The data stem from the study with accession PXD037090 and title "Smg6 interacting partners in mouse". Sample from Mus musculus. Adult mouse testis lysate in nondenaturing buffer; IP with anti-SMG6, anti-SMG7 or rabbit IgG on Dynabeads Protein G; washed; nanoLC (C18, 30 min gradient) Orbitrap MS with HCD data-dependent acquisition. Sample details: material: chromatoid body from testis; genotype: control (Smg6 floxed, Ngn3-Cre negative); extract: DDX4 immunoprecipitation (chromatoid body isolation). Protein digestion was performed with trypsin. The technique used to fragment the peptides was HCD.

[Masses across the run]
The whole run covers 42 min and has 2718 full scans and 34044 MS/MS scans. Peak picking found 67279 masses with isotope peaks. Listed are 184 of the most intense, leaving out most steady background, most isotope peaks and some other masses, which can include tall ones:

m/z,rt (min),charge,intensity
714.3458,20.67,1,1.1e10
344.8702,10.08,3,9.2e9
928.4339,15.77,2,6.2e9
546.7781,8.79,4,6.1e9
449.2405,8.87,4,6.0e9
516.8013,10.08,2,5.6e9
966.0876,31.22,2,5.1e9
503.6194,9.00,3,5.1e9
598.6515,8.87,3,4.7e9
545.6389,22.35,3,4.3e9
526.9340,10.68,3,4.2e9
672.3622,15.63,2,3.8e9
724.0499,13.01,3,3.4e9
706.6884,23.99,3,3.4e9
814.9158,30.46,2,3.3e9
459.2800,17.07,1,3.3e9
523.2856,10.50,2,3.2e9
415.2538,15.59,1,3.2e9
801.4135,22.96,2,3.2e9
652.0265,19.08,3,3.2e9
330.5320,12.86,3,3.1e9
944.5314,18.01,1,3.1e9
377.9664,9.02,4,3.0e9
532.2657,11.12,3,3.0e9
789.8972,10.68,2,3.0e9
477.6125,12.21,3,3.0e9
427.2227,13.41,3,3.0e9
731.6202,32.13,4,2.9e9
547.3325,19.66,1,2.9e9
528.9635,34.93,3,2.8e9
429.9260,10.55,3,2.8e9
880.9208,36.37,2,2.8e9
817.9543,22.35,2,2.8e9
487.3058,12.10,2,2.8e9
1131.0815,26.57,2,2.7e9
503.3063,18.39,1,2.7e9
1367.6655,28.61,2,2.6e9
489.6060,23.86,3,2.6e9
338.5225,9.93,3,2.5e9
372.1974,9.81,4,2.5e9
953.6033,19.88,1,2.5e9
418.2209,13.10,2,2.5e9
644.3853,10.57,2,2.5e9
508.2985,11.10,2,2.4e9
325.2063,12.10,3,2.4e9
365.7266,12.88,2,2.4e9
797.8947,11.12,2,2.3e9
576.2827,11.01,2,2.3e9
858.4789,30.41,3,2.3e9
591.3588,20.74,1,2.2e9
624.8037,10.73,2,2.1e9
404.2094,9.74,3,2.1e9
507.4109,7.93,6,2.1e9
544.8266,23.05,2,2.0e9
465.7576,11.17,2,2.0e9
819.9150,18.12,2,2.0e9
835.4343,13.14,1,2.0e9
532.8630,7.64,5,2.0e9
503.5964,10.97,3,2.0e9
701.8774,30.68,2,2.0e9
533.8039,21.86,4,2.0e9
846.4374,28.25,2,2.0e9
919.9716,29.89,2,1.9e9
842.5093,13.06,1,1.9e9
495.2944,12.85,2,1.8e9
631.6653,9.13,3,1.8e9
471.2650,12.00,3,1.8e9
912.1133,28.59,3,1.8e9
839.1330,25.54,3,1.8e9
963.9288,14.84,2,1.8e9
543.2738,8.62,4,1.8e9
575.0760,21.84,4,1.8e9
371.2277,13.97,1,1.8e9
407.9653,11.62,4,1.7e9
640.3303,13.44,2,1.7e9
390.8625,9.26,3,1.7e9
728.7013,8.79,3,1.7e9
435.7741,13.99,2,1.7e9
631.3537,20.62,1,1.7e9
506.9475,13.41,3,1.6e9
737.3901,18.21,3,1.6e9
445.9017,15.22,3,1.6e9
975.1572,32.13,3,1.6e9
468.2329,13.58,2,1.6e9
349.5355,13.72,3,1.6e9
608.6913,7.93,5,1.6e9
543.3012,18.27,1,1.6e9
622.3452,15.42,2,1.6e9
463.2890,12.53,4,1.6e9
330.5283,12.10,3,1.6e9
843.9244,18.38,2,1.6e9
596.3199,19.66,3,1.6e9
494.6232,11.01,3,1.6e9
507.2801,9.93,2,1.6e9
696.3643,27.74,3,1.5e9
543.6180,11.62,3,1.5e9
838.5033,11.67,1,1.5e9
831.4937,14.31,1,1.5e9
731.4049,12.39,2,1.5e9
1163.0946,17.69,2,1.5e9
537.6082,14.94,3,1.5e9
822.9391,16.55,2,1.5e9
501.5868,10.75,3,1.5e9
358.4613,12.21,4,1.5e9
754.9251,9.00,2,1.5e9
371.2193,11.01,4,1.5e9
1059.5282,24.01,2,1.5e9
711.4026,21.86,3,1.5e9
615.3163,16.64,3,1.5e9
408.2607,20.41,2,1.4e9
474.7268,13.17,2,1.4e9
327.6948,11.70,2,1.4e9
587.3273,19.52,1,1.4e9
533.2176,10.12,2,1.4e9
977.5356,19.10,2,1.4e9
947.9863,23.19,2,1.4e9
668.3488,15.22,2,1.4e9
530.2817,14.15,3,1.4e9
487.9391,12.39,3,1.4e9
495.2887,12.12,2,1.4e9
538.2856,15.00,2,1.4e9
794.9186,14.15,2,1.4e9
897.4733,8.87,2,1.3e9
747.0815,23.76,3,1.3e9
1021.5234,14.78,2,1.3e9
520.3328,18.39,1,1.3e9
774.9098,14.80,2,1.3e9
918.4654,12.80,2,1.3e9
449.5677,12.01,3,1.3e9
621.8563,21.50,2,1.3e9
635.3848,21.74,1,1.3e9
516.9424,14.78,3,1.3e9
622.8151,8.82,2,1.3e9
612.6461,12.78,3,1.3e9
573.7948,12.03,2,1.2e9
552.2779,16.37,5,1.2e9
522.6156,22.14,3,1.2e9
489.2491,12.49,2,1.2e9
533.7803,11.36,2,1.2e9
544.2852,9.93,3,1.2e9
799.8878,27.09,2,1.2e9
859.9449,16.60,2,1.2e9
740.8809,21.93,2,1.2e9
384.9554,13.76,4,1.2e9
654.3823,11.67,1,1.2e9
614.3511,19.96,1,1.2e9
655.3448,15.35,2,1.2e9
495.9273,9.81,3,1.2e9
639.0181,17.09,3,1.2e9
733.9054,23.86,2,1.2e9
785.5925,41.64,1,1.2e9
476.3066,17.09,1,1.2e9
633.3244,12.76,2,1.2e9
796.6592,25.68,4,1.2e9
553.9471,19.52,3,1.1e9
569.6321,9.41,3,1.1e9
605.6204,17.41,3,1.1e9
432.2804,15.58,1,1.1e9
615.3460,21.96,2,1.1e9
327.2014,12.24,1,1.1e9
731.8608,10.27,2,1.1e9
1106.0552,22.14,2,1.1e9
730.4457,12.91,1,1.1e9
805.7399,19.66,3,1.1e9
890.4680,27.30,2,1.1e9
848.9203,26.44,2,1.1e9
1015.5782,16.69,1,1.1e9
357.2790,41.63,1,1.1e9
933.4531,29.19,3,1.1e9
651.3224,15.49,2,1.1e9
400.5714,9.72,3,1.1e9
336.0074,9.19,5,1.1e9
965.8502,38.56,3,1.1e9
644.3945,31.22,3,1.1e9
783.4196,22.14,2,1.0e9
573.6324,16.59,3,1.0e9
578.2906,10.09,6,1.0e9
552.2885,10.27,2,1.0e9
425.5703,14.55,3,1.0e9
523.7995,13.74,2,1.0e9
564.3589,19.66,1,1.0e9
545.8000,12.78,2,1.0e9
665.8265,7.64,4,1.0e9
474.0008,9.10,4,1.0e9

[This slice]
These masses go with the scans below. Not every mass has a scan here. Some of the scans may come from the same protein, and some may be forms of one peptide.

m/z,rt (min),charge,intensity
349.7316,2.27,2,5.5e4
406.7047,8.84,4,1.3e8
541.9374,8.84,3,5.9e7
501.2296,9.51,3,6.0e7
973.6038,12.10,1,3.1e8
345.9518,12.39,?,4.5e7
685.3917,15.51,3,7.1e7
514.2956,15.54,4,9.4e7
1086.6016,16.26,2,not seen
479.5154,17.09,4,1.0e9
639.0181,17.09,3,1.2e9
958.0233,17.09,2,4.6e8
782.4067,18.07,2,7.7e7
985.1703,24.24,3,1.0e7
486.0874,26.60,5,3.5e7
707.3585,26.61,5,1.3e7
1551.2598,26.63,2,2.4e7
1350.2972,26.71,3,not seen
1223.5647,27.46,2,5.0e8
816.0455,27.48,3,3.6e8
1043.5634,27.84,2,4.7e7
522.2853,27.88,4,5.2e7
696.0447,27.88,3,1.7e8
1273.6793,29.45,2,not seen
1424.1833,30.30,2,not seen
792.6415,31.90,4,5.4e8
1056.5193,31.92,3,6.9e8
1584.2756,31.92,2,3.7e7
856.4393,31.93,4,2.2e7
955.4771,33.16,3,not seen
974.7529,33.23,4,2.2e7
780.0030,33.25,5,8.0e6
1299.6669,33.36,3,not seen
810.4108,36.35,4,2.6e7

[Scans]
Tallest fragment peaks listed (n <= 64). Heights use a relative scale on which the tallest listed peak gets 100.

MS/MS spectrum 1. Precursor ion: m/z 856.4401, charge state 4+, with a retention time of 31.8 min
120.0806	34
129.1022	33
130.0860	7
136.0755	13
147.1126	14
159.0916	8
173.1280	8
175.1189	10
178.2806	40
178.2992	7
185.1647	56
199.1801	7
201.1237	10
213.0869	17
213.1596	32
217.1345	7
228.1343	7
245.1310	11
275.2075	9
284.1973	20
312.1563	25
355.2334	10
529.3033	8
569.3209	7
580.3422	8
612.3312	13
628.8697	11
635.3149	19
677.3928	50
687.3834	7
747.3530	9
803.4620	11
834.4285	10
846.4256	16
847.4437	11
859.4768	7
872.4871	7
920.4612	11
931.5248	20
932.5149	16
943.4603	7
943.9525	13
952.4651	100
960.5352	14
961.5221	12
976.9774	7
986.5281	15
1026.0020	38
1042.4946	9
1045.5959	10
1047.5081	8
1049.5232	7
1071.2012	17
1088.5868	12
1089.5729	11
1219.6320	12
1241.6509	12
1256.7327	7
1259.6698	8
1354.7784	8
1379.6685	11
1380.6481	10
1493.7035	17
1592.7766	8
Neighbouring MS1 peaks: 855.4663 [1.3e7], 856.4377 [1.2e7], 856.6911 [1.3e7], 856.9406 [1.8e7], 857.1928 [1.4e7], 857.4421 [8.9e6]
Fragment ions:
147.1126 → y1 +K
275.2075 → y2 +K
859.4768 → y7
960.5352 → y8 +T
1088.5868 → y9 +Q
1219.6320 → y10 +M
1379.6685 → y11 +C[Carbamidomethyl]
1493.7035 → y12 +N
747.3530 → y12(2+)
1592.7766 → y13 +V
846.4256 → y14(2+) +V
952.4651 → y16(2+) +PD
635.3149 → y16(3+)
1026.0020 → y17(2+) +F
213.1596 → b2 +VI
284.1973 → b3 +A
355.2334 → b4 +A
986.5281 → b10
1259.6698 → b13 +VSS
129.1022 → y1-H2O
130.0860 → y1-NH3
943.4603 → y16-H2O(2+)
943.9525 → y16-NH3(2+)
1241.6509 → b13-H2O
185.1647 → a2
173.1280 → int TV-CO
201.1237 → int TV
213.0869 → int PD
228.1343 → int NL
312.1563 → int PDV
120.0806 → Imm-F
Best match: VIAAMTVGKDVSSLFPDVVNC[Carbamidomethyl]MQTDNLELKK - 98%
Protein: AP-2 complex subunit beta (Ap2b1, Q9DBG3)

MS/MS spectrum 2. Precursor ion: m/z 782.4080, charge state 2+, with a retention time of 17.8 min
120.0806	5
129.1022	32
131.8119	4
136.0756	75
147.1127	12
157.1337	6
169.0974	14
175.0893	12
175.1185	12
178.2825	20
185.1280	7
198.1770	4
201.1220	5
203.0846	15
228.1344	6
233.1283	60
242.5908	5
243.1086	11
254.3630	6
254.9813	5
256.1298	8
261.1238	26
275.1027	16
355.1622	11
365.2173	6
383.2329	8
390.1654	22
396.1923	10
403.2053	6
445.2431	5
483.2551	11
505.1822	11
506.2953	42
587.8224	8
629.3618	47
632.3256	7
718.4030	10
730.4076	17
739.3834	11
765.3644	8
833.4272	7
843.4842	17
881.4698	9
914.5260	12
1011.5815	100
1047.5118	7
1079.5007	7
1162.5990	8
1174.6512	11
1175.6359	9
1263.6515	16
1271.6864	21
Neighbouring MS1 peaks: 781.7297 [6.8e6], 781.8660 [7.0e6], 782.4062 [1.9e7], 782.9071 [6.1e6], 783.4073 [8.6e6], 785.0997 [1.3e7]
Fragment ions:
147.1127 → y1 +K
629.3618 → y5
730.4076 → y6 +T
843.4842 → y7 +L
914.5260 → y8 +A
1011.5815 → y9 +P
506.2953 → y9(2+)
1174.6512 → y10 +Y
587.8224 → y10(2+)
1271.6864 → y11 +P
390.1654 → b3 +[Acetyl]-SYP
129.1022 → y1-H2O
275.1027 → b2-H2O
157.1337 → int AL-CO
169.0974 → int PA
185.1280 → int AL
233.1283 → int YP-CO
261.1238 → int YP
355.1622 → int PEQ
445.2431 → int YPAL
483.2551 → int PEQK
136.0756 → Imm-Y
Best match: [Acetyl]-SYPYPALTPEQKK - 99%
Protein: a variant or close relative of Fructose-bisphosphate aldolase A (Aldoa, P05064)

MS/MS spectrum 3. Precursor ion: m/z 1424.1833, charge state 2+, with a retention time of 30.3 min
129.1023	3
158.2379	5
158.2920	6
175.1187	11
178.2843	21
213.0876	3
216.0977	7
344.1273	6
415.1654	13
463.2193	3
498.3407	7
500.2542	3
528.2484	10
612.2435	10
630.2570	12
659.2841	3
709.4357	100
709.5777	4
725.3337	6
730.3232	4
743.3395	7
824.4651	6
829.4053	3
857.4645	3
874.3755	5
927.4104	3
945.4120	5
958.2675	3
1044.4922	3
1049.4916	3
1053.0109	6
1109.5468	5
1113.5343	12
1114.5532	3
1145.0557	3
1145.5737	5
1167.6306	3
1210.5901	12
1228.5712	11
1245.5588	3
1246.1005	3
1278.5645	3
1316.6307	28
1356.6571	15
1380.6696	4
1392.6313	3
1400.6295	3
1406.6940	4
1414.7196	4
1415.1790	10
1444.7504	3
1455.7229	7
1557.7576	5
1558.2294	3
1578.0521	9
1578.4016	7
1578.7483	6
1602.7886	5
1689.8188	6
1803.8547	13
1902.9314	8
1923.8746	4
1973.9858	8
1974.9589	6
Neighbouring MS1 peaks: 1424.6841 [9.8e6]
Fragment ions:
175.1187 → y1 +R
498.3407 → y4 +PLI
709.4357 → y6 +PN
824.4651 → y7 +D
1113.5343 → y9 +C[Carbamidomethyl]E
1228.5712 → y10 +D
1356.6571 → y11 +K
1455.7229 → y12 +V
1602.7886 → y13 +F
1689.8188 → y14 +S
1803.8547 → y15 +N
1902.9314 → y16 +V
1973.9858 → y17 +A
1053.0109 → y18(2+) +M
1109.5468 → y19(2+) +I
1145.0557 → y20(2+) +A
1210.5901 → y21(2+) +M
1316.6307 → y23(2+) +PD
1380.6696 → y24(2+) +Q
216.0977 → b2 +SQ
630.2570 → b6
743.3395 → b7 +I
874.3755 → b8 +M
945.4120 → b9 +A
1044.4922 → b10 +V
1245.5588 → b12 +NS
1392.6313 → b13 +F
612.2435 → b6-H2O
725.3337 → b7-H2O
927.4104 → b9-H2O
1415.1790 → prec-H2O(2+)
213.0876 → int PD
344.1273 → int PDM
415.1654 → int PDMA
528.2484 → int PDMAI
659.2841 → int PDMAIM
Best match: SQPDMAIMAVNSFVKDC[Carbamidomethyl]EDPNPLIR - 99%
Protein: AP-2 complex subunit beta (Ap2b1, Q9DBG3)

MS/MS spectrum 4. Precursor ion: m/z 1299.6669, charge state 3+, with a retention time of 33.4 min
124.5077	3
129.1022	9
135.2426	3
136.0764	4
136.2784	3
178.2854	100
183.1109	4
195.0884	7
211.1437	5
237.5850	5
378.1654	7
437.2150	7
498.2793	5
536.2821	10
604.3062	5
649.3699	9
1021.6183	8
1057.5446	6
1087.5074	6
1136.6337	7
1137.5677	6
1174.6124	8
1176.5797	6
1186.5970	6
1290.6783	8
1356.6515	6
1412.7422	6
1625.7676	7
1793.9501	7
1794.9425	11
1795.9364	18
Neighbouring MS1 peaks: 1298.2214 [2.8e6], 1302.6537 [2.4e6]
Fragment ions:
1794.9425 → y30(2+)
195.0884 → b2 +HG
437.2150 → b4 +LE
536.2821 → b5 +V
649.3699 → b6 +I
129.1022 → y1-H2O
136.0764 → Imm-Y
Best match: HGLEVIYMIEPIDEYC[Carbamidomethyl]VQQLKEFEGKTLVSVTK at M+1 - 60%; else another sequence or form - 40%
Protein: Heat shock protein HSP 90-alpha (Hsp90aa1, P07901), if the peptide is right

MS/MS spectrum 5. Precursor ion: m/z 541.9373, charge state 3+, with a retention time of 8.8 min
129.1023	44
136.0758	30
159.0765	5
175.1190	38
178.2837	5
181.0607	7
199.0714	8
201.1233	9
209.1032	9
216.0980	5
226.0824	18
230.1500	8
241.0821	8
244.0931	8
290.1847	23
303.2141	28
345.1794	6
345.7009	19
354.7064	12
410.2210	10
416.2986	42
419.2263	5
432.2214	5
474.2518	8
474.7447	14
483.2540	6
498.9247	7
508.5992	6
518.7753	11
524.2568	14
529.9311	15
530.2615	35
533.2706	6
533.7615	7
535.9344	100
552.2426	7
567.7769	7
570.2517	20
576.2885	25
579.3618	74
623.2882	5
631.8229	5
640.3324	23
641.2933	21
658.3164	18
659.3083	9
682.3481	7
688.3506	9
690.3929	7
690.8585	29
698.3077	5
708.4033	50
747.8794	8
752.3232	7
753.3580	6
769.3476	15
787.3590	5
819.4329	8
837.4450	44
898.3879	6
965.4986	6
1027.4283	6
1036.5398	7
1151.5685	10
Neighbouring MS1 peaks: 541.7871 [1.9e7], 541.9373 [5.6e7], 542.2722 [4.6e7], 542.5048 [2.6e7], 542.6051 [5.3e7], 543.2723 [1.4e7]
Fragment ions:
175.1190 → y1 +R
303.2141 → y2 +K
416.2986 → y3 +I
579.3618 → y4 +Y
290.1847 → y4(2+)
708.4033 → y5 +E
354.7064 → y5(2+)
837.4450 → y6 +E
419.2263 → y6(2+)
965.4986 → y7 +Q
483.2540 → y7(2+)
1036.5398 → y8 +A
518.7753 → y8(2+)
1151.5685 → y9 +D
576.2885 → y9(2+)
640.3324 → y10(2+) +K
690.8585 → y11(2+) +T
747.8794 → y12(2+) +N
498.9247 → y12(3+)
244.0931 → b2 +EN
787.3590 → b7
690.3929 → y5-H2O
345.7009 → y5-H2O(2+)
819.4329 → y6-H2O
410.2210 → y6-H2O(2+)
474.2518 → y7-H2O(2+)
474.7447 → y7-NH3(2+)
567.7769 → y9-NH3(2+)
631.8229 → y10-NH3(2+)
682.3481 → y11-NH3(2+)
226.0824 → b2-H2O
570.2517 → b5-H2O
641.2933 → b6-H2O
769.3476 → b7-H2O
898.3879 → b8-H2O
1027.4283 → b9-H2O
216.0980 → a2
535.9344 → prec-H2O(3+)
230.1500 → int TK
345.1794 → int TKD
136.0758 → Imm-Y
Best match: ENTKDAQEEYIKR - 99%
Protein: a variant or close relative of Fructose-bisphosphate aldolase A (Aldoa, P05064)

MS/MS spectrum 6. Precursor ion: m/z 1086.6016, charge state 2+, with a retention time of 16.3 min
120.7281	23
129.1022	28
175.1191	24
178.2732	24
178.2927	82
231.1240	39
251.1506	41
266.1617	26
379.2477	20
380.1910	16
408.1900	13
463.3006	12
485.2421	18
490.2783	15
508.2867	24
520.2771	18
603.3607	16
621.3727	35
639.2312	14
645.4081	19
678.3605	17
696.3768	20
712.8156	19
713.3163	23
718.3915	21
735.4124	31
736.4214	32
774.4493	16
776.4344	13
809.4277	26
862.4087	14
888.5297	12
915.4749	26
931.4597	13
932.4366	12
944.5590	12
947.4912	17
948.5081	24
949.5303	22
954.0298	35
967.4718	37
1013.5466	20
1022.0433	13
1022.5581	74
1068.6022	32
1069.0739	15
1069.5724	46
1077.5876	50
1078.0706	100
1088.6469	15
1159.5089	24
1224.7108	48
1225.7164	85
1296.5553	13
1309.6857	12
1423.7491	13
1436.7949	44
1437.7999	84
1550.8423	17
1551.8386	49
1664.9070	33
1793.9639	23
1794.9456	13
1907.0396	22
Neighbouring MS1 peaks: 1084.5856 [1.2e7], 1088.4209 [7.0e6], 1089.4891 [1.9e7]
Fragment ions:
645.4081 → y5
774.4493 → y6 +E
1224.7108 → y10
1436.7949 → y12 +PD
1550.8423 → y13 +N
1022.0433 → y17(2+)
266.1617 → b2 +KH
379.2477 → b3 +L
508.2867 → b4 +E
621.3727 → b5 +I
735.4124 → b6 +N
947.4912 → b8 +PD
129.1022 → y1-H2O
1013.5466 → y17-NH3(2+)
490.2783 → b4-H2O
603.3607 → b5-H2O
718.3915 → b6-NH3
1077.5876 → prec-NH3(2+)
380.1910 → int HLE
736.4214 → b6+i
1225.7164 → y10+i
1437.7999 → y12+i
1551.8386 → y13+i
Best match: KHLEINPDHSIIETLRQK at M+1 - 98%
Protein: Heat shock protein HSP 90-alpha (Hsp90aa1, P07901)

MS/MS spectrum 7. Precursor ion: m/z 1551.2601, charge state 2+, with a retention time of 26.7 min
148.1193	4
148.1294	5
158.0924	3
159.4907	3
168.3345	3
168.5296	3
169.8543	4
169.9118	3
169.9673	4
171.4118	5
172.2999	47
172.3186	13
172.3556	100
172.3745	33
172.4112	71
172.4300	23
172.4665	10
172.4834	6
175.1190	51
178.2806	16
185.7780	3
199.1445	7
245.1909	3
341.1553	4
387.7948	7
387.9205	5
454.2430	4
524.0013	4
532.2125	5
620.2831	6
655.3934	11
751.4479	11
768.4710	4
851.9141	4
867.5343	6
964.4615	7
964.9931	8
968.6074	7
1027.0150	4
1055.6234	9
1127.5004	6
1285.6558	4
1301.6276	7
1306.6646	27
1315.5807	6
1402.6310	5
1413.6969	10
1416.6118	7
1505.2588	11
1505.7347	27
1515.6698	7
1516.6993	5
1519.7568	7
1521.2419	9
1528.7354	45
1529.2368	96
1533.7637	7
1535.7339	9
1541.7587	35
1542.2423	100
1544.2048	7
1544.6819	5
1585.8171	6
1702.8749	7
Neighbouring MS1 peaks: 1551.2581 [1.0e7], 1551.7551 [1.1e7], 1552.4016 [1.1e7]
Fragment ions:
175.1190 → y1 +R
620.2831 → y5
1127.5004 → y9
1315.5807 → y11 +ST
1416.6118 → y12 +T
1515.6698 → y13 +V
1301.6276 → y22(2+)
199.1445 → b2 +VV
655.3934 → b6
768.4710 → b7 +L
867.5343 → b8 +V
968.6074 → b9 +T
1055.6234 → b10 +S
1585.8171 → b14
158.0924 → y1-NH3
532.2125 → y4-NH3
751.4479 → b7-NH3
1541.7587 → prec-H2O(2+)
1542.2423 → prec-NH3(2+)
Best match: VVVSNRLVTSPC[Carbamidomethyl]C[Carbamidomethyl]IVTSTYGWTANMER at M+1 - 99%
Protein: Heat shock protein HSP 90-alpha (Hsp90aa1, P07901)

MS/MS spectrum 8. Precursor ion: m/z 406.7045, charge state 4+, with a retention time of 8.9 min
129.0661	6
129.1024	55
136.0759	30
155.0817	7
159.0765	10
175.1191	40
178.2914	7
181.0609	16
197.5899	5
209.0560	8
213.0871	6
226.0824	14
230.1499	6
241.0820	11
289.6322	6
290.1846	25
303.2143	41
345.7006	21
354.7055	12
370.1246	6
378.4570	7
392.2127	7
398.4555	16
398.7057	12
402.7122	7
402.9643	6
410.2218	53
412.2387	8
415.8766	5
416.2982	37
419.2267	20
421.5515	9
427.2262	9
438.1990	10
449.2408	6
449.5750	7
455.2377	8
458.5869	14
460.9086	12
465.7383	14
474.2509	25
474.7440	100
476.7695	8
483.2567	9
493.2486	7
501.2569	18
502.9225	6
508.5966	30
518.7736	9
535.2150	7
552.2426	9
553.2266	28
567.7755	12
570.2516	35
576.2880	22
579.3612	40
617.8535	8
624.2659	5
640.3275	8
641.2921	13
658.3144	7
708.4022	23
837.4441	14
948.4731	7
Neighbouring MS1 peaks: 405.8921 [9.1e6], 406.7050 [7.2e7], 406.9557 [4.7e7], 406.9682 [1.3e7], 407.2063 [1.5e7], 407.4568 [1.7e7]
Same neutral mass as scan 5, at another charge and at about the same time. Shared peaks include that scan's y4(2+), y5, y5(2+), y6, y6(2+), y7(2+), y8(2+) and y9(2+).
Fragment ions:
175.1191 → y1 +R
303.2143 → y2 +K
416.2982 → y3 +I
579.3612 → y4 +Y
290.1846 → y4(2+)
708.4022 → y5 +E
354.7055 → y5(2+)
837.4441 → y6 +E
419.2267 → y6(2+)
483.2567 → y7(2+) +Q
518.7736 → y8(2+) +A
576.2880 → y9(2+) +D
427.2262 → y10(3+) +K
460.9086 → y11(3+) +T
345.7006 → y5-H2O(2+)
410.2218 → y6-H2O(2+)
948.4731 → y7-NH3
474.2509 → y7-H2O(2+)
474.7440 → y7-NH3(2+)
567.7755 → y9-NH3(2+)
226.0824 → b2-H2O
570.2516 → b5-H2O
641.2921 → b6-H2O
230.1499 → int TK
136.0759 → Imm-Y
Best match: ENTKDAQEEYIKR - 99%
Protein: a variant or close relative of Fructose-bisphosphate aldolase A (Aldoa, P05064)

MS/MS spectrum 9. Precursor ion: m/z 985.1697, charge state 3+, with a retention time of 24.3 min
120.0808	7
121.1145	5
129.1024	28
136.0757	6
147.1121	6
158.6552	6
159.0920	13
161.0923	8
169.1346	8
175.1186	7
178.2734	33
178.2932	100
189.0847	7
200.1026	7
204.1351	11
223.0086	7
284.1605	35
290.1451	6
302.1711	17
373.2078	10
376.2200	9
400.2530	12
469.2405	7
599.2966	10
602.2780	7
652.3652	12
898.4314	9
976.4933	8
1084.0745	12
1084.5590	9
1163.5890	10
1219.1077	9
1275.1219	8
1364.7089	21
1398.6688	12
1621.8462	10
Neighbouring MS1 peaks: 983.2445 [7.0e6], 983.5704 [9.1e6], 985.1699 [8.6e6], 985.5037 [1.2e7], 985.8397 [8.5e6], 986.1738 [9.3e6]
Fragment ions:
147.1121 → y1 +K
204.1351 → y2 +G
376.2200 → y4 +TA
652.3652 → y6 +LY
1364.7089 → y13
1621.8462 → y15 +AW
1084.0745 → y20(2+)
189.0847 → b2 +ST
302.1711 → b3 +L
373.2078 → b4 +A
129.1024 → y1-H2O
284.1605 → b3-H2O
161.0923 → a2
136.0757 → Imm-Y
159.0920 → Imm-W
Best match: STLAQQGTPVYSVAWGPDSEKVLYTAGK - 90%
Protein: Intraflagellar transport protein 80 homolog (Ift80, Q8K057)

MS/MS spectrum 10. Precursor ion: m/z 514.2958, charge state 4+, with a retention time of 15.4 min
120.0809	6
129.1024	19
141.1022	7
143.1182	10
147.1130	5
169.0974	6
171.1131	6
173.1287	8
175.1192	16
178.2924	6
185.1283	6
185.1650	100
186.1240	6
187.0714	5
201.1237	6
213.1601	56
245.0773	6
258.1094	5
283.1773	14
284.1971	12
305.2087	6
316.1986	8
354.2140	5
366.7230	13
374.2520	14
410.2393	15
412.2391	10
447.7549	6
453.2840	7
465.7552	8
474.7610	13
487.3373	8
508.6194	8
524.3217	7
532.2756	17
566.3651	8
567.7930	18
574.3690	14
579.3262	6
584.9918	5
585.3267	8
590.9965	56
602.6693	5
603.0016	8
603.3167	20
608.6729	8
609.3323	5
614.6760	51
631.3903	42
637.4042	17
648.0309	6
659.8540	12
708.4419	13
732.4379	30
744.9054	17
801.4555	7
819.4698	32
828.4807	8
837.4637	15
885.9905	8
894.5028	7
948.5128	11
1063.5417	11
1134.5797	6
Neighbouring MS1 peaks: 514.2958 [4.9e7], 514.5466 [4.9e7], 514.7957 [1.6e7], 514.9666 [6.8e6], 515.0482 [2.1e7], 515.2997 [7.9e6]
Fragment ions:
175.1192 → y1 +R
374.2520 → y3 +AK
487.3373 → y4 +I
574.3690 → y5 +S
631.3903 → y6 +G
316.1986 → y6(2+)
732.4379 → y7 +T
366.7230 → y7(2+)
819.4698 → y8 +S
410.2393 → y8(2+)
948.5128 → y9 +E
474.7610 → y9(2+)
1063.5417 → y10 +D
532.2756 → y10(2+)
1134.5797 → y11 +A
567.7930 → y11(2+)
603.3167 → y12(2+) +A
659.8540 → y13(2+) +L
744.9054 → y15(2+) +GI
837.4637 → y17(2+) +GK
885.9905 → y18(2+) +P
590.9965 → y18(3+)
614.6760 → y19(3+) +A
213.1601 → b2 +IV
284.1971 → b3 +A
566.3651 → b6 +PGK
801.4555 → y8-H2O
465.7552 → y9-H2O(2+)
185.1650 → a2
141.1022 → int AP-CO
143.1182 → int VA-CO
169.0974 → int AP
171.1131 → int VA
173.1287 → int SI-CO
185.1283 → int LA
186.1240 → int GK
187.0714 → int AD
201.1237 → int SI
245.0773 → int DE
258.1094 → int AAD
283.1773 → int PGK
354.2140 → int APGK
453.2840 → int PGKGI
Best match: IVAPGKGILAADESTGSIAKR - 99%
Protein: Fructose-bisphosphate aldolase A (Aldoa, P05064)

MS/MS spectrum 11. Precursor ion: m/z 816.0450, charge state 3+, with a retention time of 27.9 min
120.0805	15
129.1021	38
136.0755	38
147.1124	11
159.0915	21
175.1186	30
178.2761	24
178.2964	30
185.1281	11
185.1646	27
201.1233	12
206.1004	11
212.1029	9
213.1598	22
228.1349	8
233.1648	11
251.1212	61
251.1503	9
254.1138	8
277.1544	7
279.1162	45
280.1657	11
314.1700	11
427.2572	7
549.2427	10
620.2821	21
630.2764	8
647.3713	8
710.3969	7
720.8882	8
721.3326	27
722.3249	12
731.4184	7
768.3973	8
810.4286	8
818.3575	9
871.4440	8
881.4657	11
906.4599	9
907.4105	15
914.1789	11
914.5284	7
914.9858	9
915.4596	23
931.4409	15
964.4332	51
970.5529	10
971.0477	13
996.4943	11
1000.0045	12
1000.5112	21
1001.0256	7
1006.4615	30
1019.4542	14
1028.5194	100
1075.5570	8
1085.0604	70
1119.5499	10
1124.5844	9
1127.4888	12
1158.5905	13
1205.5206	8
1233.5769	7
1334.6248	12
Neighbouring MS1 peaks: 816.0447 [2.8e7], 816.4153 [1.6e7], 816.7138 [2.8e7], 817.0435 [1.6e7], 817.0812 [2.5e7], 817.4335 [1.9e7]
Fragment ions:
175.1186 → y1 +R
549.2427 → y4 +NME
620.2821 → y5 +A
721.3326 → y6 +T
907.4105 → y7 +W
964.4332 → y8 +G
1127.4888 → y9 +Y
213.1598 → b2 +LV
818.3575 → b7
931.4409 → b8 +I
185.1646 → a2
630.2764 → int PC[Carbamidomethyl]C[Carbamidomethyl]IV
136.0755 → Imm-Y
159.0915 → Imm-W
Best match: LVTSPC[Carbamidomethyl]C[Carbamidomethyl]IVTSTYGWTANMER - 99%
Protein: Heat shock protein HSP 90-alpha (Hsp90aa1, P07901)

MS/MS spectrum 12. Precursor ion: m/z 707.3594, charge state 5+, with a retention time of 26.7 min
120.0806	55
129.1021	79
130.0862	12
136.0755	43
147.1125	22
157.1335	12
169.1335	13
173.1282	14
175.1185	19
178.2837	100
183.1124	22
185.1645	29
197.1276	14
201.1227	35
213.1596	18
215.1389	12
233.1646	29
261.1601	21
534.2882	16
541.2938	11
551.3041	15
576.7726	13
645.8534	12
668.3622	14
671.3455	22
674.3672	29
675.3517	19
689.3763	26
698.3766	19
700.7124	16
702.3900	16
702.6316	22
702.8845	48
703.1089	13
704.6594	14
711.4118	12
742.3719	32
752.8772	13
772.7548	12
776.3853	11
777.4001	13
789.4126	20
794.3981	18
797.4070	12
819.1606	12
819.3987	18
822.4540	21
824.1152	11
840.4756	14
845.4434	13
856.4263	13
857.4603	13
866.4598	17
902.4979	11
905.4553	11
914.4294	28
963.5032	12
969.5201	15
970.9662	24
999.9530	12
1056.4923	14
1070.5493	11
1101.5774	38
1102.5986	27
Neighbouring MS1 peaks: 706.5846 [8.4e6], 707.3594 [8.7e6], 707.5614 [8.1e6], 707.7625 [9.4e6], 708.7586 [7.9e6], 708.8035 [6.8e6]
Fragment ions:
147.1125 → y1 +K
534.2882 → y5
671.3455 → y6 +H
999.9530 → y17(2+)
1056.4923 → y18(2+) +L
704.6594 → y18(3+)
261.1601 → b2 +FL
711.4118 → b12(2+)
129.1021 → y1-H2O
130.0862 → y1-NH3
233.1646 → a2
120.0806 → Imm-F
136.0755 → Imm-Y
Best match: FLVHNVKELEVLLMC[Carbamidomethyl]NKSYC[Carbamidomethyl]AEIAHNVSSK - 60%; else another sequence or form - 40%
Protein: Large ribosomal subunit protein eL32 (Rpl32, P62911), if the peptide is right

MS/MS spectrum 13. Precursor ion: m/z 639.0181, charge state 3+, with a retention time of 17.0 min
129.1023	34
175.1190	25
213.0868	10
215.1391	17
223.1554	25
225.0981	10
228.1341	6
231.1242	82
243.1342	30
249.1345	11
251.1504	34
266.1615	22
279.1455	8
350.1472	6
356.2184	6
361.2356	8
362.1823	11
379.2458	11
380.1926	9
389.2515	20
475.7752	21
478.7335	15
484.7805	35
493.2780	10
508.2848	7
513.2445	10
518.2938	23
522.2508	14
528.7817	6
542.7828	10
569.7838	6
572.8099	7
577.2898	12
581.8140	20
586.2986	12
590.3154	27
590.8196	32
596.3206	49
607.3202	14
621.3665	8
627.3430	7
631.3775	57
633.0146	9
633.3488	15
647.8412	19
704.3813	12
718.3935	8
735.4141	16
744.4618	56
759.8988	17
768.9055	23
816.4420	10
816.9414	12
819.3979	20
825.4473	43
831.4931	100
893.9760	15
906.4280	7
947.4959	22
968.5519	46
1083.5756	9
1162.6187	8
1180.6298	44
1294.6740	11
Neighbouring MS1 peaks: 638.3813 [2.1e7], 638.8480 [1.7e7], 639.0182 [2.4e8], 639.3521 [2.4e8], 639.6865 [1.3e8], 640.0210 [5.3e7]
Fragment ions:
175.1190 → y1 +R
389.2515 → y3 +TL
518.2938 → y4 +E
631.3775 → y5 +I
744.4618 → y6 +I
831.4931 → y7 +S
968.5519 → y8 +H
484.7805 → y8(2+)
1083.5756 → y9 +D
1180.6298 → y10 +P
590.8196 → y10(2+)
1294.6740 → y11 +N
647.8412 → y11(2+)
704.3813 → y12(2+) +I
768.9055 → y13(2+) +E
825.4473 → y14(2+) +L
893.9760 → y15(2+) +H
596.3206 → y15(3+)
266.1615 → b2 +KH
379.2458 → b3 +L
508.2848 → b4 +E
621.3665 → b5 +I
735.4141 → b6 +N
947.4959 → b8 +PD
542.7828 → b9(2+) +H
586.2986 → b10(2+) +S
475.7752 → y8-H2O(2+)
1162.6187 → y10-H2O
581.8140 → y10-H2O(2+)
759.8988 → y13-H2O(2+)
816.4420 → y14-H2O(2+)
816.9414 → y14-NH3(2+)
249.1345 → b2-NH3
361.2356 → b3-H2O
718.3935 → b6-NH3
577.2898 → b10-H2O(2+)
633.0146 → prec-H2O(3+)
633.3488 → prec-NH3(3+)
213.0868 → int PD
215.1391 → int TL
223.1554 → int HL-CO
225.0981 → int HS
228.1341 → int IN
243.1342 → int LE
251.1504 → int HL
350.1472 → int PDH
356.2184 → int LEI
362.1823 → int HLE-H2O
380.1926 → int HLE
493.2780 → int HLEI
Best match: KHLEINPDHSIIETLR - 99%
Protein: Heat shock protein HSP 90-alpha (Hsp90aa1, P07901)

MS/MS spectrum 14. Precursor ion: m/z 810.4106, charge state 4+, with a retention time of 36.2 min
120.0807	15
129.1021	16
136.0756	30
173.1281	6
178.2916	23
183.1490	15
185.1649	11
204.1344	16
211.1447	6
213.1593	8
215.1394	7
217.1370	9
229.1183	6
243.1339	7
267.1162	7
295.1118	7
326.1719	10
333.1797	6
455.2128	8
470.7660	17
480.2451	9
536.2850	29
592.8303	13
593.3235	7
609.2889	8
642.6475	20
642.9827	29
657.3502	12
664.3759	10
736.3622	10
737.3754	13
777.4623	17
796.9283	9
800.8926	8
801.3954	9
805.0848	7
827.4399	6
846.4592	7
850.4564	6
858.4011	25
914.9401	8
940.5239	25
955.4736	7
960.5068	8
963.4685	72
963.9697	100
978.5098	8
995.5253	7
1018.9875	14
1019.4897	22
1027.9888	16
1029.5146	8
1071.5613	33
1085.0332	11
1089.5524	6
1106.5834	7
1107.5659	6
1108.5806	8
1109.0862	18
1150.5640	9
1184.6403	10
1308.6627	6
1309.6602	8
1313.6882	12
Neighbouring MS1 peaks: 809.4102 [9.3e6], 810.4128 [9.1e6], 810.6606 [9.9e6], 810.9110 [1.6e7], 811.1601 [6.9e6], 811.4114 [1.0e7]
Fragment ions:
204.1344 → y2 +GK
333.1797 → y3 +E
480.2451 → y4 +F
609.2889 → y5 +E
737.3754 → y6 +K
850.4564 → y7 +L
1106.5834 → y9 +QQ
1308.6627 → y11 +CV
736.3622 → y12(2+) +Y
800.8926 → y13(2+) +E
858.4011 → y14(2+) +D
914.9401 → y15(2+) +I
963.4685 → y16(2+) +P
642.6475 → y16(3+)
1027.9888 → y17(2+) +E
664.3759 → b6
777.4623 → b7 +I
940.5239 → b8 +Y
470.7660 → b8(2+)
1071.5613 → b9 +M
536.2850 → b9(2+)
1184.6403 → b10 +I
592.8303 → b10(2+)
1313.6882 → b11 +E
657.3502 → b11(2+)
129.1021 → y1-H2O
960.5068 → y8-H2O
1089.5524 → y9-NH3
1018.9875 → y17-H2O(2+)
183.1490 → int PI-CO
185.1649 → int VI-CO
211.1447 → int PI
213.1593 → int VI
215.1394 → int LE-CO
229.1183 → int EV
243.1339 → int LE
267.1162 → int YM-CO
295.1118 → int YM
326.1719 → int PID
455.2128 → int EPID
120.0807 → Imm-F
136.0756 → Imm-Y
642.9827 → y16(3+)+i
801.3954 → y13(2+)+i
963.9697 → y16(2+)+i
1019.4897 → y17-H2O(2+)+i
1309.6602 → y11+i
Best match: KHGLEVIYMIEPIDEYCVQQLKEFEGK - 99%
Protein: Heat shock protein HSP 90-alpha (Hsp90aa1, P07901)

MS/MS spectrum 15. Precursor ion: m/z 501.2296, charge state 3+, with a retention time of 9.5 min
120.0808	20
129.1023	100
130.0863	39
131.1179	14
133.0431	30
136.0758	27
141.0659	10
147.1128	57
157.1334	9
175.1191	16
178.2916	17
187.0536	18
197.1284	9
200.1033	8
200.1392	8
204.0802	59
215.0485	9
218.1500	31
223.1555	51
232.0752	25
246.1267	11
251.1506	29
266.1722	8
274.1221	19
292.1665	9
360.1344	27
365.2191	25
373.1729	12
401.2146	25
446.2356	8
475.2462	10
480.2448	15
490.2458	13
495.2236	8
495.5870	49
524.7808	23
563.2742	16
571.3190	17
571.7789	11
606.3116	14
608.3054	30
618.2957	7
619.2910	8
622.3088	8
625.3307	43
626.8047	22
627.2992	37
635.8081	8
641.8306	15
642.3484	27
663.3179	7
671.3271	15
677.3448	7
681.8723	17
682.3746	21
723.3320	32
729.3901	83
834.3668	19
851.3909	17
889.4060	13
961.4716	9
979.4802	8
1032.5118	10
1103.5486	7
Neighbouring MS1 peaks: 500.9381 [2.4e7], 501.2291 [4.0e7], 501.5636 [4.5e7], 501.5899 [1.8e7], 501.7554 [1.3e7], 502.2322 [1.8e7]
Fragment ions:
147.1128 → y1 +K
218.1500 → y2 +A
365.2191 → y3 +F
480.2448 → y4 +D
608.3054 → y6 +GA
723.3320 → y7 +D
851.3909 → y8 +Q
979.4802 → y9 +K
490.2458 → y9(2+)
571.7789 → y10(2+) +Y
635.8081 → y11(2+) +Q
671.3271 → y12(2+) +A
232.0752 → b2 +C[Carbamidomethyl]A
360.1344 → b3 +Q
129.1023 → y1-H2O
130.0863 → y1-NH3
200.1392 → y2-H2O
834.3668 → y8-NH3
961.4716 → y9-H2O
626.8047 → y11-H2O(2+)
627.2992 → y11-NH3(2+)
133.0431 → a1
204.0802 → a2
495.2236 → prec-H2O(3+)
200.1033 → int AQ
292.1665 → int YK
120.0808 → Imm-F
136.0758 → Imm-Y
Best match: C[Carbamidomethyl]AQYKQDGADFAK - 99%
Protein: a variant or close relative of Fructose-bisphosphate aldolase A (Aldoa, P05064)

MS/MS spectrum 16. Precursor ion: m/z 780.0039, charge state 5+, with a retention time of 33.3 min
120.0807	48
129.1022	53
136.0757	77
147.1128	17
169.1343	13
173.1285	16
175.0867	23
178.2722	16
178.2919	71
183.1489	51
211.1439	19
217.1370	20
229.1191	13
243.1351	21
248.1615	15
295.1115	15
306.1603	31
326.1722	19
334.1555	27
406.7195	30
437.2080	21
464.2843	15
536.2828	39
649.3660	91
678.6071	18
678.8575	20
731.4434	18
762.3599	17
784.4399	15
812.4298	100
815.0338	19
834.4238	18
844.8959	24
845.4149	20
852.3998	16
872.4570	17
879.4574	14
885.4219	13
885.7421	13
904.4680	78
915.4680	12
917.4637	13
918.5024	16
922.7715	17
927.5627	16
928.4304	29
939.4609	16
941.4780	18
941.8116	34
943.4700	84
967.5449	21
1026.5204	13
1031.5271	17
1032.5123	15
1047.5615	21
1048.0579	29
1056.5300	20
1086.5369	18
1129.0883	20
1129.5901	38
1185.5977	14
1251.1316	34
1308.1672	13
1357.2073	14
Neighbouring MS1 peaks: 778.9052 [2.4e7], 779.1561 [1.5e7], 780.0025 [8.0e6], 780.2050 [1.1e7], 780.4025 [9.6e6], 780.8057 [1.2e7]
Fragment ions:
147.1128 → y1 +K
248.1615 → y2 +T
967.5449 → y17(2+)
1047.5615 → y18(2+) +C[Carbamidomethyl]
1129.0883 → y19(2+) +Y
1251.1316 → y21(2+) +DE
834.4238 → y21(3+)
904.4680 → y23(3+) +PI
536.2828 → b5
649.3660 → b6 +I
812.4298 → b7 +Y
406.7195 → b7(2+)
943.4700 → b8 +M
1185.5977 → b10 +IE
129.1022 → y1-H2O
784.4399 → a7
183.1489 → int PI-CO
211.1439 → int PI
229.1191 → int EV
243.1351 → int LE
295.1115 → int YM
326.1722 → int PID
120.0807 → Imm-F
136.0757 → Imm-Y
1048.0579 → y18(2+)+i
1129.5901 → y19(2+)+i
Best match: HGLEVIYMIEPIDEYC[Carbamidomethyl]VQQLKEFEGKTLVSVTK - 90%
Protein: Heat shock protein HSP 90-alpha (Hsp90aa1, P07901)

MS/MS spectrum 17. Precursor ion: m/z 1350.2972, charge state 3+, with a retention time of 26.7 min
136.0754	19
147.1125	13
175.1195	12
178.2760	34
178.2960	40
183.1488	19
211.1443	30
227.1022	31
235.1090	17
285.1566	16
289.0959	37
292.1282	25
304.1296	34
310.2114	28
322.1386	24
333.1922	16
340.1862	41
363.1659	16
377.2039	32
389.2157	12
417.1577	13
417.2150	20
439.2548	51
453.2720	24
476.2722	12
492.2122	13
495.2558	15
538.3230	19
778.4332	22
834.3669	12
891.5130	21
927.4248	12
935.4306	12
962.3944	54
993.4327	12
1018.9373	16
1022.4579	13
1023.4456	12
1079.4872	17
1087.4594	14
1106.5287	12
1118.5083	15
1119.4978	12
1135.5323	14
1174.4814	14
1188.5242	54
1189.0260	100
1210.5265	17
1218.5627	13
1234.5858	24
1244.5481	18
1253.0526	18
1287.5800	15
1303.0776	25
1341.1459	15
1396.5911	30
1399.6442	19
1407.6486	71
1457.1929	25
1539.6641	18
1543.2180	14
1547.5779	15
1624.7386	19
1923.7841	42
Fragment ions:
147.1125 → y1 +K
377.2039 → y3 +TE
476.2722 → y4 +V
927.4248 → y7 +C[Carbamidomethyl]QY
1087.4594 → y8 +C[Carbamidomethyl]
1174.4814 → y9 +S
1287.5800 → y10 +L
1539.6641 → y12 +HD
1923.7841 → y16
962.3944 → y16(2+)
1018.9373 → y17(2+) +L
1188.5242 → y20(2+) +PEI
1253.0526 → y21(2+) +E
1407.6486 → y24(2+) +PIV
1457.1929 → y25(2+) +V
235.1090 → b2 +YA
322.1386 → b3 +S
1135.5323 → b10
1234.5858 → b11 +V
1244.5481 → y21-NH3(2+)
304.1296 → b3-H2O
417.2150 → b4-H2O
1118.5083 → b10-NH3
285.1566 → int NGI
310.2114 → int IVP
340.1862 → int PEI
417.1577 → int C[Carbamidomethyl]QQ
439.2548 → int PIVE
453.2720 → int PEIL
136.0754 → Imm-Y
1189.0260 → y20(2+)+i
Best match: YASIC[Carbamidomethyl]QQNGIVPIVEPEILPDGDHDLSC[Carbamidomethyl]C[Carbamidomethyl]QYVTEK at M+1 - 90%
Protein: a variant or close relative of Fructose-bisphosphate aldolase A (Aldoa, P05064)

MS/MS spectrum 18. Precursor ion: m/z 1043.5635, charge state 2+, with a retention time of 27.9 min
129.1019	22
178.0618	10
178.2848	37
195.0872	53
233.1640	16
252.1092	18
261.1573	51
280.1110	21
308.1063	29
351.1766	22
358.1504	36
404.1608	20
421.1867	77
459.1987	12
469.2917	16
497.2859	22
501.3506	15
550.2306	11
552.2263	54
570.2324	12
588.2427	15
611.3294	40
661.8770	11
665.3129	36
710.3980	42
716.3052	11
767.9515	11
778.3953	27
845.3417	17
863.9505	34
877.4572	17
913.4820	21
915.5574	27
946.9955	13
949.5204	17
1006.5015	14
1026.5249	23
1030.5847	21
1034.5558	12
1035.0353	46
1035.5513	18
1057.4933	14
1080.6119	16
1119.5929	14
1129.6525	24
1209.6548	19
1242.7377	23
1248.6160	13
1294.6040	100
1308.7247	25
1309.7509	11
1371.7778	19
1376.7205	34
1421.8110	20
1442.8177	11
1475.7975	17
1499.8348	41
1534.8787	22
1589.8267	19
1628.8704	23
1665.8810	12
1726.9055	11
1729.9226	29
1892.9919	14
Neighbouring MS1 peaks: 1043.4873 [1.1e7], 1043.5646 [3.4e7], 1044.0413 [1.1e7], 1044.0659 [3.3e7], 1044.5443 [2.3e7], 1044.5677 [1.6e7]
Fragment ions:
421.1867 → y3 +C[Carbamidomethyl]NK
552.2263 → y4 +M
665.3129 → y5 +L
778.3953 → y6 +L
877.4572 → y7 +V
1006.5015 → y8 +E
1119.5929 → y9 +L
1248.6160 → y10 +E
1376.7205 → y11 +K
1475.7975 → y12 +V
1589.8267 → y13 +N
1726.9055 → y14 +H
863.9505 → y14(2+)
261.1573 → b2 +FL
497.2859 → b4 +VH
611.3294 → b5 +N
710.3980 → b6 +V
1080.6119 → b9 +KEL
1209.6548 → b10 +E
1308.7247 → b11 +V
1421.8110 → b12 +L
1534.8787 → b13 +L
767.9515 → b13(2+)
913.4820 → b15(2+) +MC[Carbamidomethyl]
129.1019 → y1-H2O
404.1608 → y3-NH3
949.5204 → b8-H2O
233.1640 → a2
469.2917 → a4
1034.5558 → prec-H2O(2+)
1035.0353 → prec-NH3(2+)
252.1092 → int HN
351.1766 → int VHN
Best match: FLVHNVKELEVLLMC[Carbamidomethyl]NK - 99%
Protein: Large ribosomal subunit protein eL32 (Rpl32, P62911)
Apparently also in the isolation window: GHYTEGAELVDSVLDVVRK (2+), giving b2 195.0872, b3 358.1504, b4 459.1987, y4 501.3506, b5 588.2427, b8 845.3417, y8 915.5574, y9 1030.5847, b10 1057.4933, y10 1129.6525, y11 1242.7377, y12 1371.7778, y13 1442.8177, y14 1499.8348, y15 1628.8704, y16 1729.9226, y17 1892.9919

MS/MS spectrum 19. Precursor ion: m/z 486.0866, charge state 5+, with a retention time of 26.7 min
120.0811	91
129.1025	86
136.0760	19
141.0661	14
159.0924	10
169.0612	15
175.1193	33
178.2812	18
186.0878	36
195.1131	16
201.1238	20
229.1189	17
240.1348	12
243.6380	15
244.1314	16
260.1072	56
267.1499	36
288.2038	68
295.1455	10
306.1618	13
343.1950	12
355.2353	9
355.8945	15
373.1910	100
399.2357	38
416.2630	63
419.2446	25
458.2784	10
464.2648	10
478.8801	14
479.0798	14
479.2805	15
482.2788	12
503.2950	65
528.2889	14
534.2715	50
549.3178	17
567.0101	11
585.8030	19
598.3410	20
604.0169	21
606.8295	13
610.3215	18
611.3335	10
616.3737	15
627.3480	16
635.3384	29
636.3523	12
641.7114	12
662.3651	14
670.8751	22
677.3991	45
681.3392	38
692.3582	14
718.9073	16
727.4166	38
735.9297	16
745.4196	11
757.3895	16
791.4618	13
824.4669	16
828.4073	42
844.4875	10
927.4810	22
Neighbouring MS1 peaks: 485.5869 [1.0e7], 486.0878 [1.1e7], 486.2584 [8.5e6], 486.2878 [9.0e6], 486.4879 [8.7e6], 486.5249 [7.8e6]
Fragment ions: none
Best match: none found

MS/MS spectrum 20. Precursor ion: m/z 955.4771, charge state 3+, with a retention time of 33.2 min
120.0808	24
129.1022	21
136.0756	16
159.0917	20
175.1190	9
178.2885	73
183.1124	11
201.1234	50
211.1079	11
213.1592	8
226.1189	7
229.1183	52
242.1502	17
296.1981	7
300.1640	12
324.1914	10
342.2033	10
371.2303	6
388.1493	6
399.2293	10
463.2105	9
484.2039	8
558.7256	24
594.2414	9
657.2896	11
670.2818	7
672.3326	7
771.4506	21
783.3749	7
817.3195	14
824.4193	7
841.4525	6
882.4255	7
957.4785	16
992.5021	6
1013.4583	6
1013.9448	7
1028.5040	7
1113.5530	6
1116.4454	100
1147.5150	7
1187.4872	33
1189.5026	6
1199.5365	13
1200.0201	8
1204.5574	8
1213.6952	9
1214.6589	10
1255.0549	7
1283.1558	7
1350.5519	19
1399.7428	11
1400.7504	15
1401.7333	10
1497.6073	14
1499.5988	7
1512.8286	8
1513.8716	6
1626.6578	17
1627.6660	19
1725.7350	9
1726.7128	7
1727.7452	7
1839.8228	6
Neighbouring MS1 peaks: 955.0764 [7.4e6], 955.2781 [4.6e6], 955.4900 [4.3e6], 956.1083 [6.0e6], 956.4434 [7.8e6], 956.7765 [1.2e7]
Fragment ions: none
Best match: none found

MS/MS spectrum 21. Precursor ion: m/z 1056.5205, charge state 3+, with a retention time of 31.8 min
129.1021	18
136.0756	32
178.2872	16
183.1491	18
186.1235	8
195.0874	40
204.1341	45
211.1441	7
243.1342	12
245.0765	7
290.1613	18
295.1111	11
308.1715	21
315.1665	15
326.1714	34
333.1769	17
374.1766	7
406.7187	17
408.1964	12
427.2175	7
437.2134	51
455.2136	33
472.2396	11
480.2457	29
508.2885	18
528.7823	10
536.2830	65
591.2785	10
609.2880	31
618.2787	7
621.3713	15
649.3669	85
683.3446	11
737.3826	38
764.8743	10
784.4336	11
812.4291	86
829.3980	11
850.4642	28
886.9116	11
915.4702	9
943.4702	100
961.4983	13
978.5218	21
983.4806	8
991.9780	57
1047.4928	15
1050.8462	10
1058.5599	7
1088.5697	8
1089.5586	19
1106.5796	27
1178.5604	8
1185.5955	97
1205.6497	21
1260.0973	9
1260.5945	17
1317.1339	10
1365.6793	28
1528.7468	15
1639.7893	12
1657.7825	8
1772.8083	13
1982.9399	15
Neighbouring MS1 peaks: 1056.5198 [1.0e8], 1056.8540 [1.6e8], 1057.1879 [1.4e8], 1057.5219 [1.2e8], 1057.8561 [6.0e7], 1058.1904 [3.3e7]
Against scan 14, this peptide measures about 71.07 Da lighter. Shared peaks include scan 14's y2, y3, y4, y5, y6, y7 and y9.
Fragment ions:
204.1341 → y2 +GK
333.1769 → y3 +E
480.2457 → y4 +F
609.2880 → y5 +E
737.3826 → y6 +K
850.4642 → y7 +L
978.5218 → y8 +Q
1106.5796 → y9 +Q
1205.6497 → y10 +V
1365.6793 → y11 +C[Carbamidomethyl]
683.3446 → y11(2+)
1528.7468 → y12 +Y
764.8743 → y12(2+)
1657.7825 → y13 +E
829.3980 → y13(2+)
1772.8083 → y14 +D
886.9116 → y14(2+)
1982.9399 → y16 +PI
991.9780 → y16(2+)
1178.5604 → y19(2+) +MIE
1260.0973 → y20(2+) +Y
195.0874 → b2 +HG
308.1715 → b3 +L
437.2134 → b4 +E
536.2830 → b5 +V
649.3669 → b6 +I
812.4291 → b7 +Y
406.7187 → b7(2+)
943.4702 → b8 +M
472.2396 → b8(2+)
528.7823 → b9(2+) +I
1185.5955 → b10 +E
1639.7893 → b14
129.1021 → y1-H2O
186.1235 → y2-H2O
315.1665 → y3-H2O
591.2785 → y5-H2O
961.4983 → y8-NH3
1088.5697 → y9-H2O
1089.5586 → y9-NH3
1047.4928 → y17-H2O(2+)
290.1613 → b3-H2O
508.2885 → a5
621.3713 → a6
784.4336 → a7
915.4702 → a8
1050.8462 → prec-NH3(3+)
183.1491 → int PI-CO
211.1441 → int PI
243.1342 → int LE
245.0765 → int DE
295.1111 → int YM
326.1714 → int PID
374.1766 → int MIE
408.1964 → int IYM
455.2136 → int EPID
618.2787 → int PIDEY
136.0756 → Imm-Y
1260.5945 → y20(2+)+i
Best match: HGLEVIYMIEPIDEYC[Carbamidomethyl]VQQLKEFEGK - 99%
Protein: Heat shock protein HSP 90-alpha (Hsp90aa1, P07901)

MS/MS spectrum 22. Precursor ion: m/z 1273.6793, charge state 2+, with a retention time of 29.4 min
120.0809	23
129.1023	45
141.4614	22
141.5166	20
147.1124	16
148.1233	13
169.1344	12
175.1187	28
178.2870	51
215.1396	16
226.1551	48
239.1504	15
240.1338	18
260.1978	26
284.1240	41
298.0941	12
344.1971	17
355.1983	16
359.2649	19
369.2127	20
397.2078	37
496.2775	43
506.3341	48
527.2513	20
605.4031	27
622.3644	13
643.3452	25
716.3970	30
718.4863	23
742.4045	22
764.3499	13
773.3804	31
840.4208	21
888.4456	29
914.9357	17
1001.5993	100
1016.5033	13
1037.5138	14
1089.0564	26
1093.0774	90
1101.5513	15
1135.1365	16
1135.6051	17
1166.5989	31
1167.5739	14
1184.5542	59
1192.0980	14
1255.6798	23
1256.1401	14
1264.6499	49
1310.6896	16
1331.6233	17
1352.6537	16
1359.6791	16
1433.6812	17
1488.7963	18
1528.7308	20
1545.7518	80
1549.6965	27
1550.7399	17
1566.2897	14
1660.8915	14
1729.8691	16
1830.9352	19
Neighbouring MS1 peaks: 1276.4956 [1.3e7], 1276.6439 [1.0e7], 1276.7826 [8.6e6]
Fragment ions:
147.1124 → y1 +K
260.1978 → y2 +L
359.2649 → y3 +V
506.3341 → y4 +F
605.4031 → y5 +V
718.4863 → y6 +I
1001.5993 → y9 +PAD
1093.0774 → y20(2+)
1166.5989 → y21(2+) +F
215.1396 → b2 +IT
716.3970 → b6
888.4456 → b8 +GD
1016.5033 → b9 +Q
1545.7518 → b14
773.3804 → b14(2+)
914.9357 → b17(2+) +PAD
129.1023 → y1-H2O
344.1971 → b3-H2O
1528.7308 → b14-NH3
1192.0980 → b22-NH3(2+)
226.1551 → int PK
284.1240 → int PAD
355.1983 → int PKE
397.2078 → int IPAD
496.2775 → int PADIV
643.3452 → int PADIVF
120.0809 → Imm-F
Best match: ITFPKEGDQTSNNIPADIVFVLK - 99%
Protein: DnaJ homolog subfamily B member 1 (Dnajb1, Q9QYJ3)

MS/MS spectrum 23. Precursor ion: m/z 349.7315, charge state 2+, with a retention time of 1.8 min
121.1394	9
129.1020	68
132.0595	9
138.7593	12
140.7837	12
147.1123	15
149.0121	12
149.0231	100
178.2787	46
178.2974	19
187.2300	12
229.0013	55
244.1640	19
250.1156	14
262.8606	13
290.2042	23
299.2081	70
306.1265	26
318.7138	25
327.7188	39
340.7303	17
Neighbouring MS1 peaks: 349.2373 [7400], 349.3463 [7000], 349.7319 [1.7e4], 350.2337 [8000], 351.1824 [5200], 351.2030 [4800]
Fragment ions:
147.1123 → y1 +K
129.1020 → y1-H2O
340.7303 → prec-H2O(2+)
Best match: KVLGPGK - 60%; else another sequence or form - 40%
Protein: Protein SFI1 homolog (Sfi1, Q3UZY0), if the peptide is right

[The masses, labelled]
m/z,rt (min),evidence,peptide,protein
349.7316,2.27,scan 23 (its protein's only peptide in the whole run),KVLGPGK (uncertain),"Sfi1, if the peptide is right (rests on one peptide)"
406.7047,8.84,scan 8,ENTKDAQEEYIKR,a variant or close relative of Aldoa
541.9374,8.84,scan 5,ENTKDAQEEYIKR,a variant or close relative of Aldoa
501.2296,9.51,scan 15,C[Carbamidomethyl]AQYKQDGADFAK,a variant or close relative of Aldoa
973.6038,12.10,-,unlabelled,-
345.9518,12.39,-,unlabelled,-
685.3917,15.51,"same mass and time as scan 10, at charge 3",IVAPGKGILAADESTGSIAKR,Aldoa
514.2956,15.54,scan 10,IVAPGKGILAADESTGSIAKR,Aldoa
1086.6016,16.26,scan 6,KHLEINPDHSIIETLRQK at M+1,Hsp90aa1
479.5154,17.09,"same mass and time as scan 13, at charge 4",KHLEINPDHSIIETLR,Hsp90aa1
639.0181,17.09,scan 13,KHLEINPDHSIIETLR,Hsp90aa1
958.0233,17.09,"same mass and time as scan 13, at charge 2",KHLEINPDHSIIETLR,Hsp90aa1
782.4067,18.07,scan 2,[Acetyl]-SYPYPALTPEQKK,a variant or close relative of Aldoa
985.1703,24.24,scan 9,STLAQQGTPVYSVAWGPDSEKVLYTAGK,Ift80
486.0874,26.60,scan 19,unlabelled,-
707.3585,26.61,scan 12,FLVHNVKELEVLLMC[Carbamidomethyl]NKSYC[Carbamidomethyl]AEIAHNVSSK (uncertain),"Rpl32, if the peptide is right"
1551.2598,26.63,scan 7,VVVSNRLVTSPC[Carbamidomethyl]C[Carbamidomethyl]IVTSTYGWTANMER at M+1,Hsp90aa1
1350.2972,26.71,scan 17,YASIC[Carbamidomethyl]QQNGIVPIVEPEILPDGDHDLSC[Carbamidomethyl]C[Carbamidomethyl]QYVTEK at M+1,a variant or close relative of Aldoa
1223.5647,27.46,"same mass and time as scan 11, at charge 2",LVTSPC[Carbamidomethyl]C[Carbamidomethyl]IVTSTYGWTANMER,Hsp90aa1
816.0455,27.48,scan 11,LVTSPC[Carbamidomethyl]C[Carbamidomethyl]IVTSTYGWTANMER,Hsp90aa1
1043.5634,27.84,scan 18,FLVHNVKELEVLLMC[Carbamidomethyl]NK,Rpl32
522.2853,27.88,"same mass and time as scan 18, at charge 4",FLVHNVKELEVLLMC[Carbamidomethyl]NK,Rpl32
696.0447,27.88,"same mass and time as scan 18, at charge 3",FLVHNVKELEVLLMC[Carbamidomethyl]NK,Rpl32
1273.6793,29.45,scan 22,ITFPKEGDQTSNNIPADIVFVLK,Dnajb1
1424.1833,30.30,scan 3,SQPDMAIMAVNSFVKDC[Carbamidomethyl]EDPNPLIR,Ap2b1
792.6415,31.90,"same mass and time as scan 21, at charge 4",HGLEVIYMIEPIDEYC[Carbamidomethyl]VQQLKEFEGK,Hsp90aa1
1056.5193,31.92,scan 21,HGLEVIYMIEPIDEYC[Carbamidomethyl]VQQLKEFEGK,Hsp90aa1
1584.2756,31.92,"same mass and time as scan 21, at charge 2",HGLEVIYMIEPIDEYC[Carbamidomethyl]VQQLKEFEGK,Hsp90aa1
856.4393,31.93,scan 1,VIAAMTVGKDVSSLFPDVVNC[Carbamidomethyl]MQTDNLELKK,Ap2b1
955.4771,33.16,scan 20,unlabelled,-
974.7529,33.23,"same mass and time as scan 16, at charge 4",HGLEVIYMIEPIDEYC[Carbamidomethyl]VQQLKEFEGKTLVSVTK,Hsp90aa1
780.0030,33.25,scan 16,HGLEVIYMIEPIDEYC[Carbamidomethyl]VQQLKEFEGKTLVSVTK,Hsp90aa1
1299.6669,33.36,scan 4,HGLEVIYMIEPIDEYC[Carbamidomethyl]VQQLKEFEGKTLVSVTK at M+1 (uncertain),"Hsp90aa1, if the peptide is right"
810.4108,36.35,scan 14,KHGLEVIYMIEPIDEYCVQQLKEFEGK,Hsp90aa1

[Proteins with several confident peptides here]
- Scans 1 and 3: 2 peptides of AP-2 complex subunit beta (Ap2b1, Q9DBG3). These scans cover residues 37-67 and 79-103 of its 937 residues.
- Scans 2, 5, 8, 10, 15 and 17: 5 peptides of Fructose-bisphosphate aldolase A (Aldoa, P05064) or of its close relatives.
- Scans 6, 7, 11, 13, 14, 16 and 21: 7 peptides of Heat shock protein HSP 90-alpha (Hsp90aa1, P07901). These scans cover residues 514-547, 587-613 and 633-650 of its 733 residues. Scan 4 may belong here too.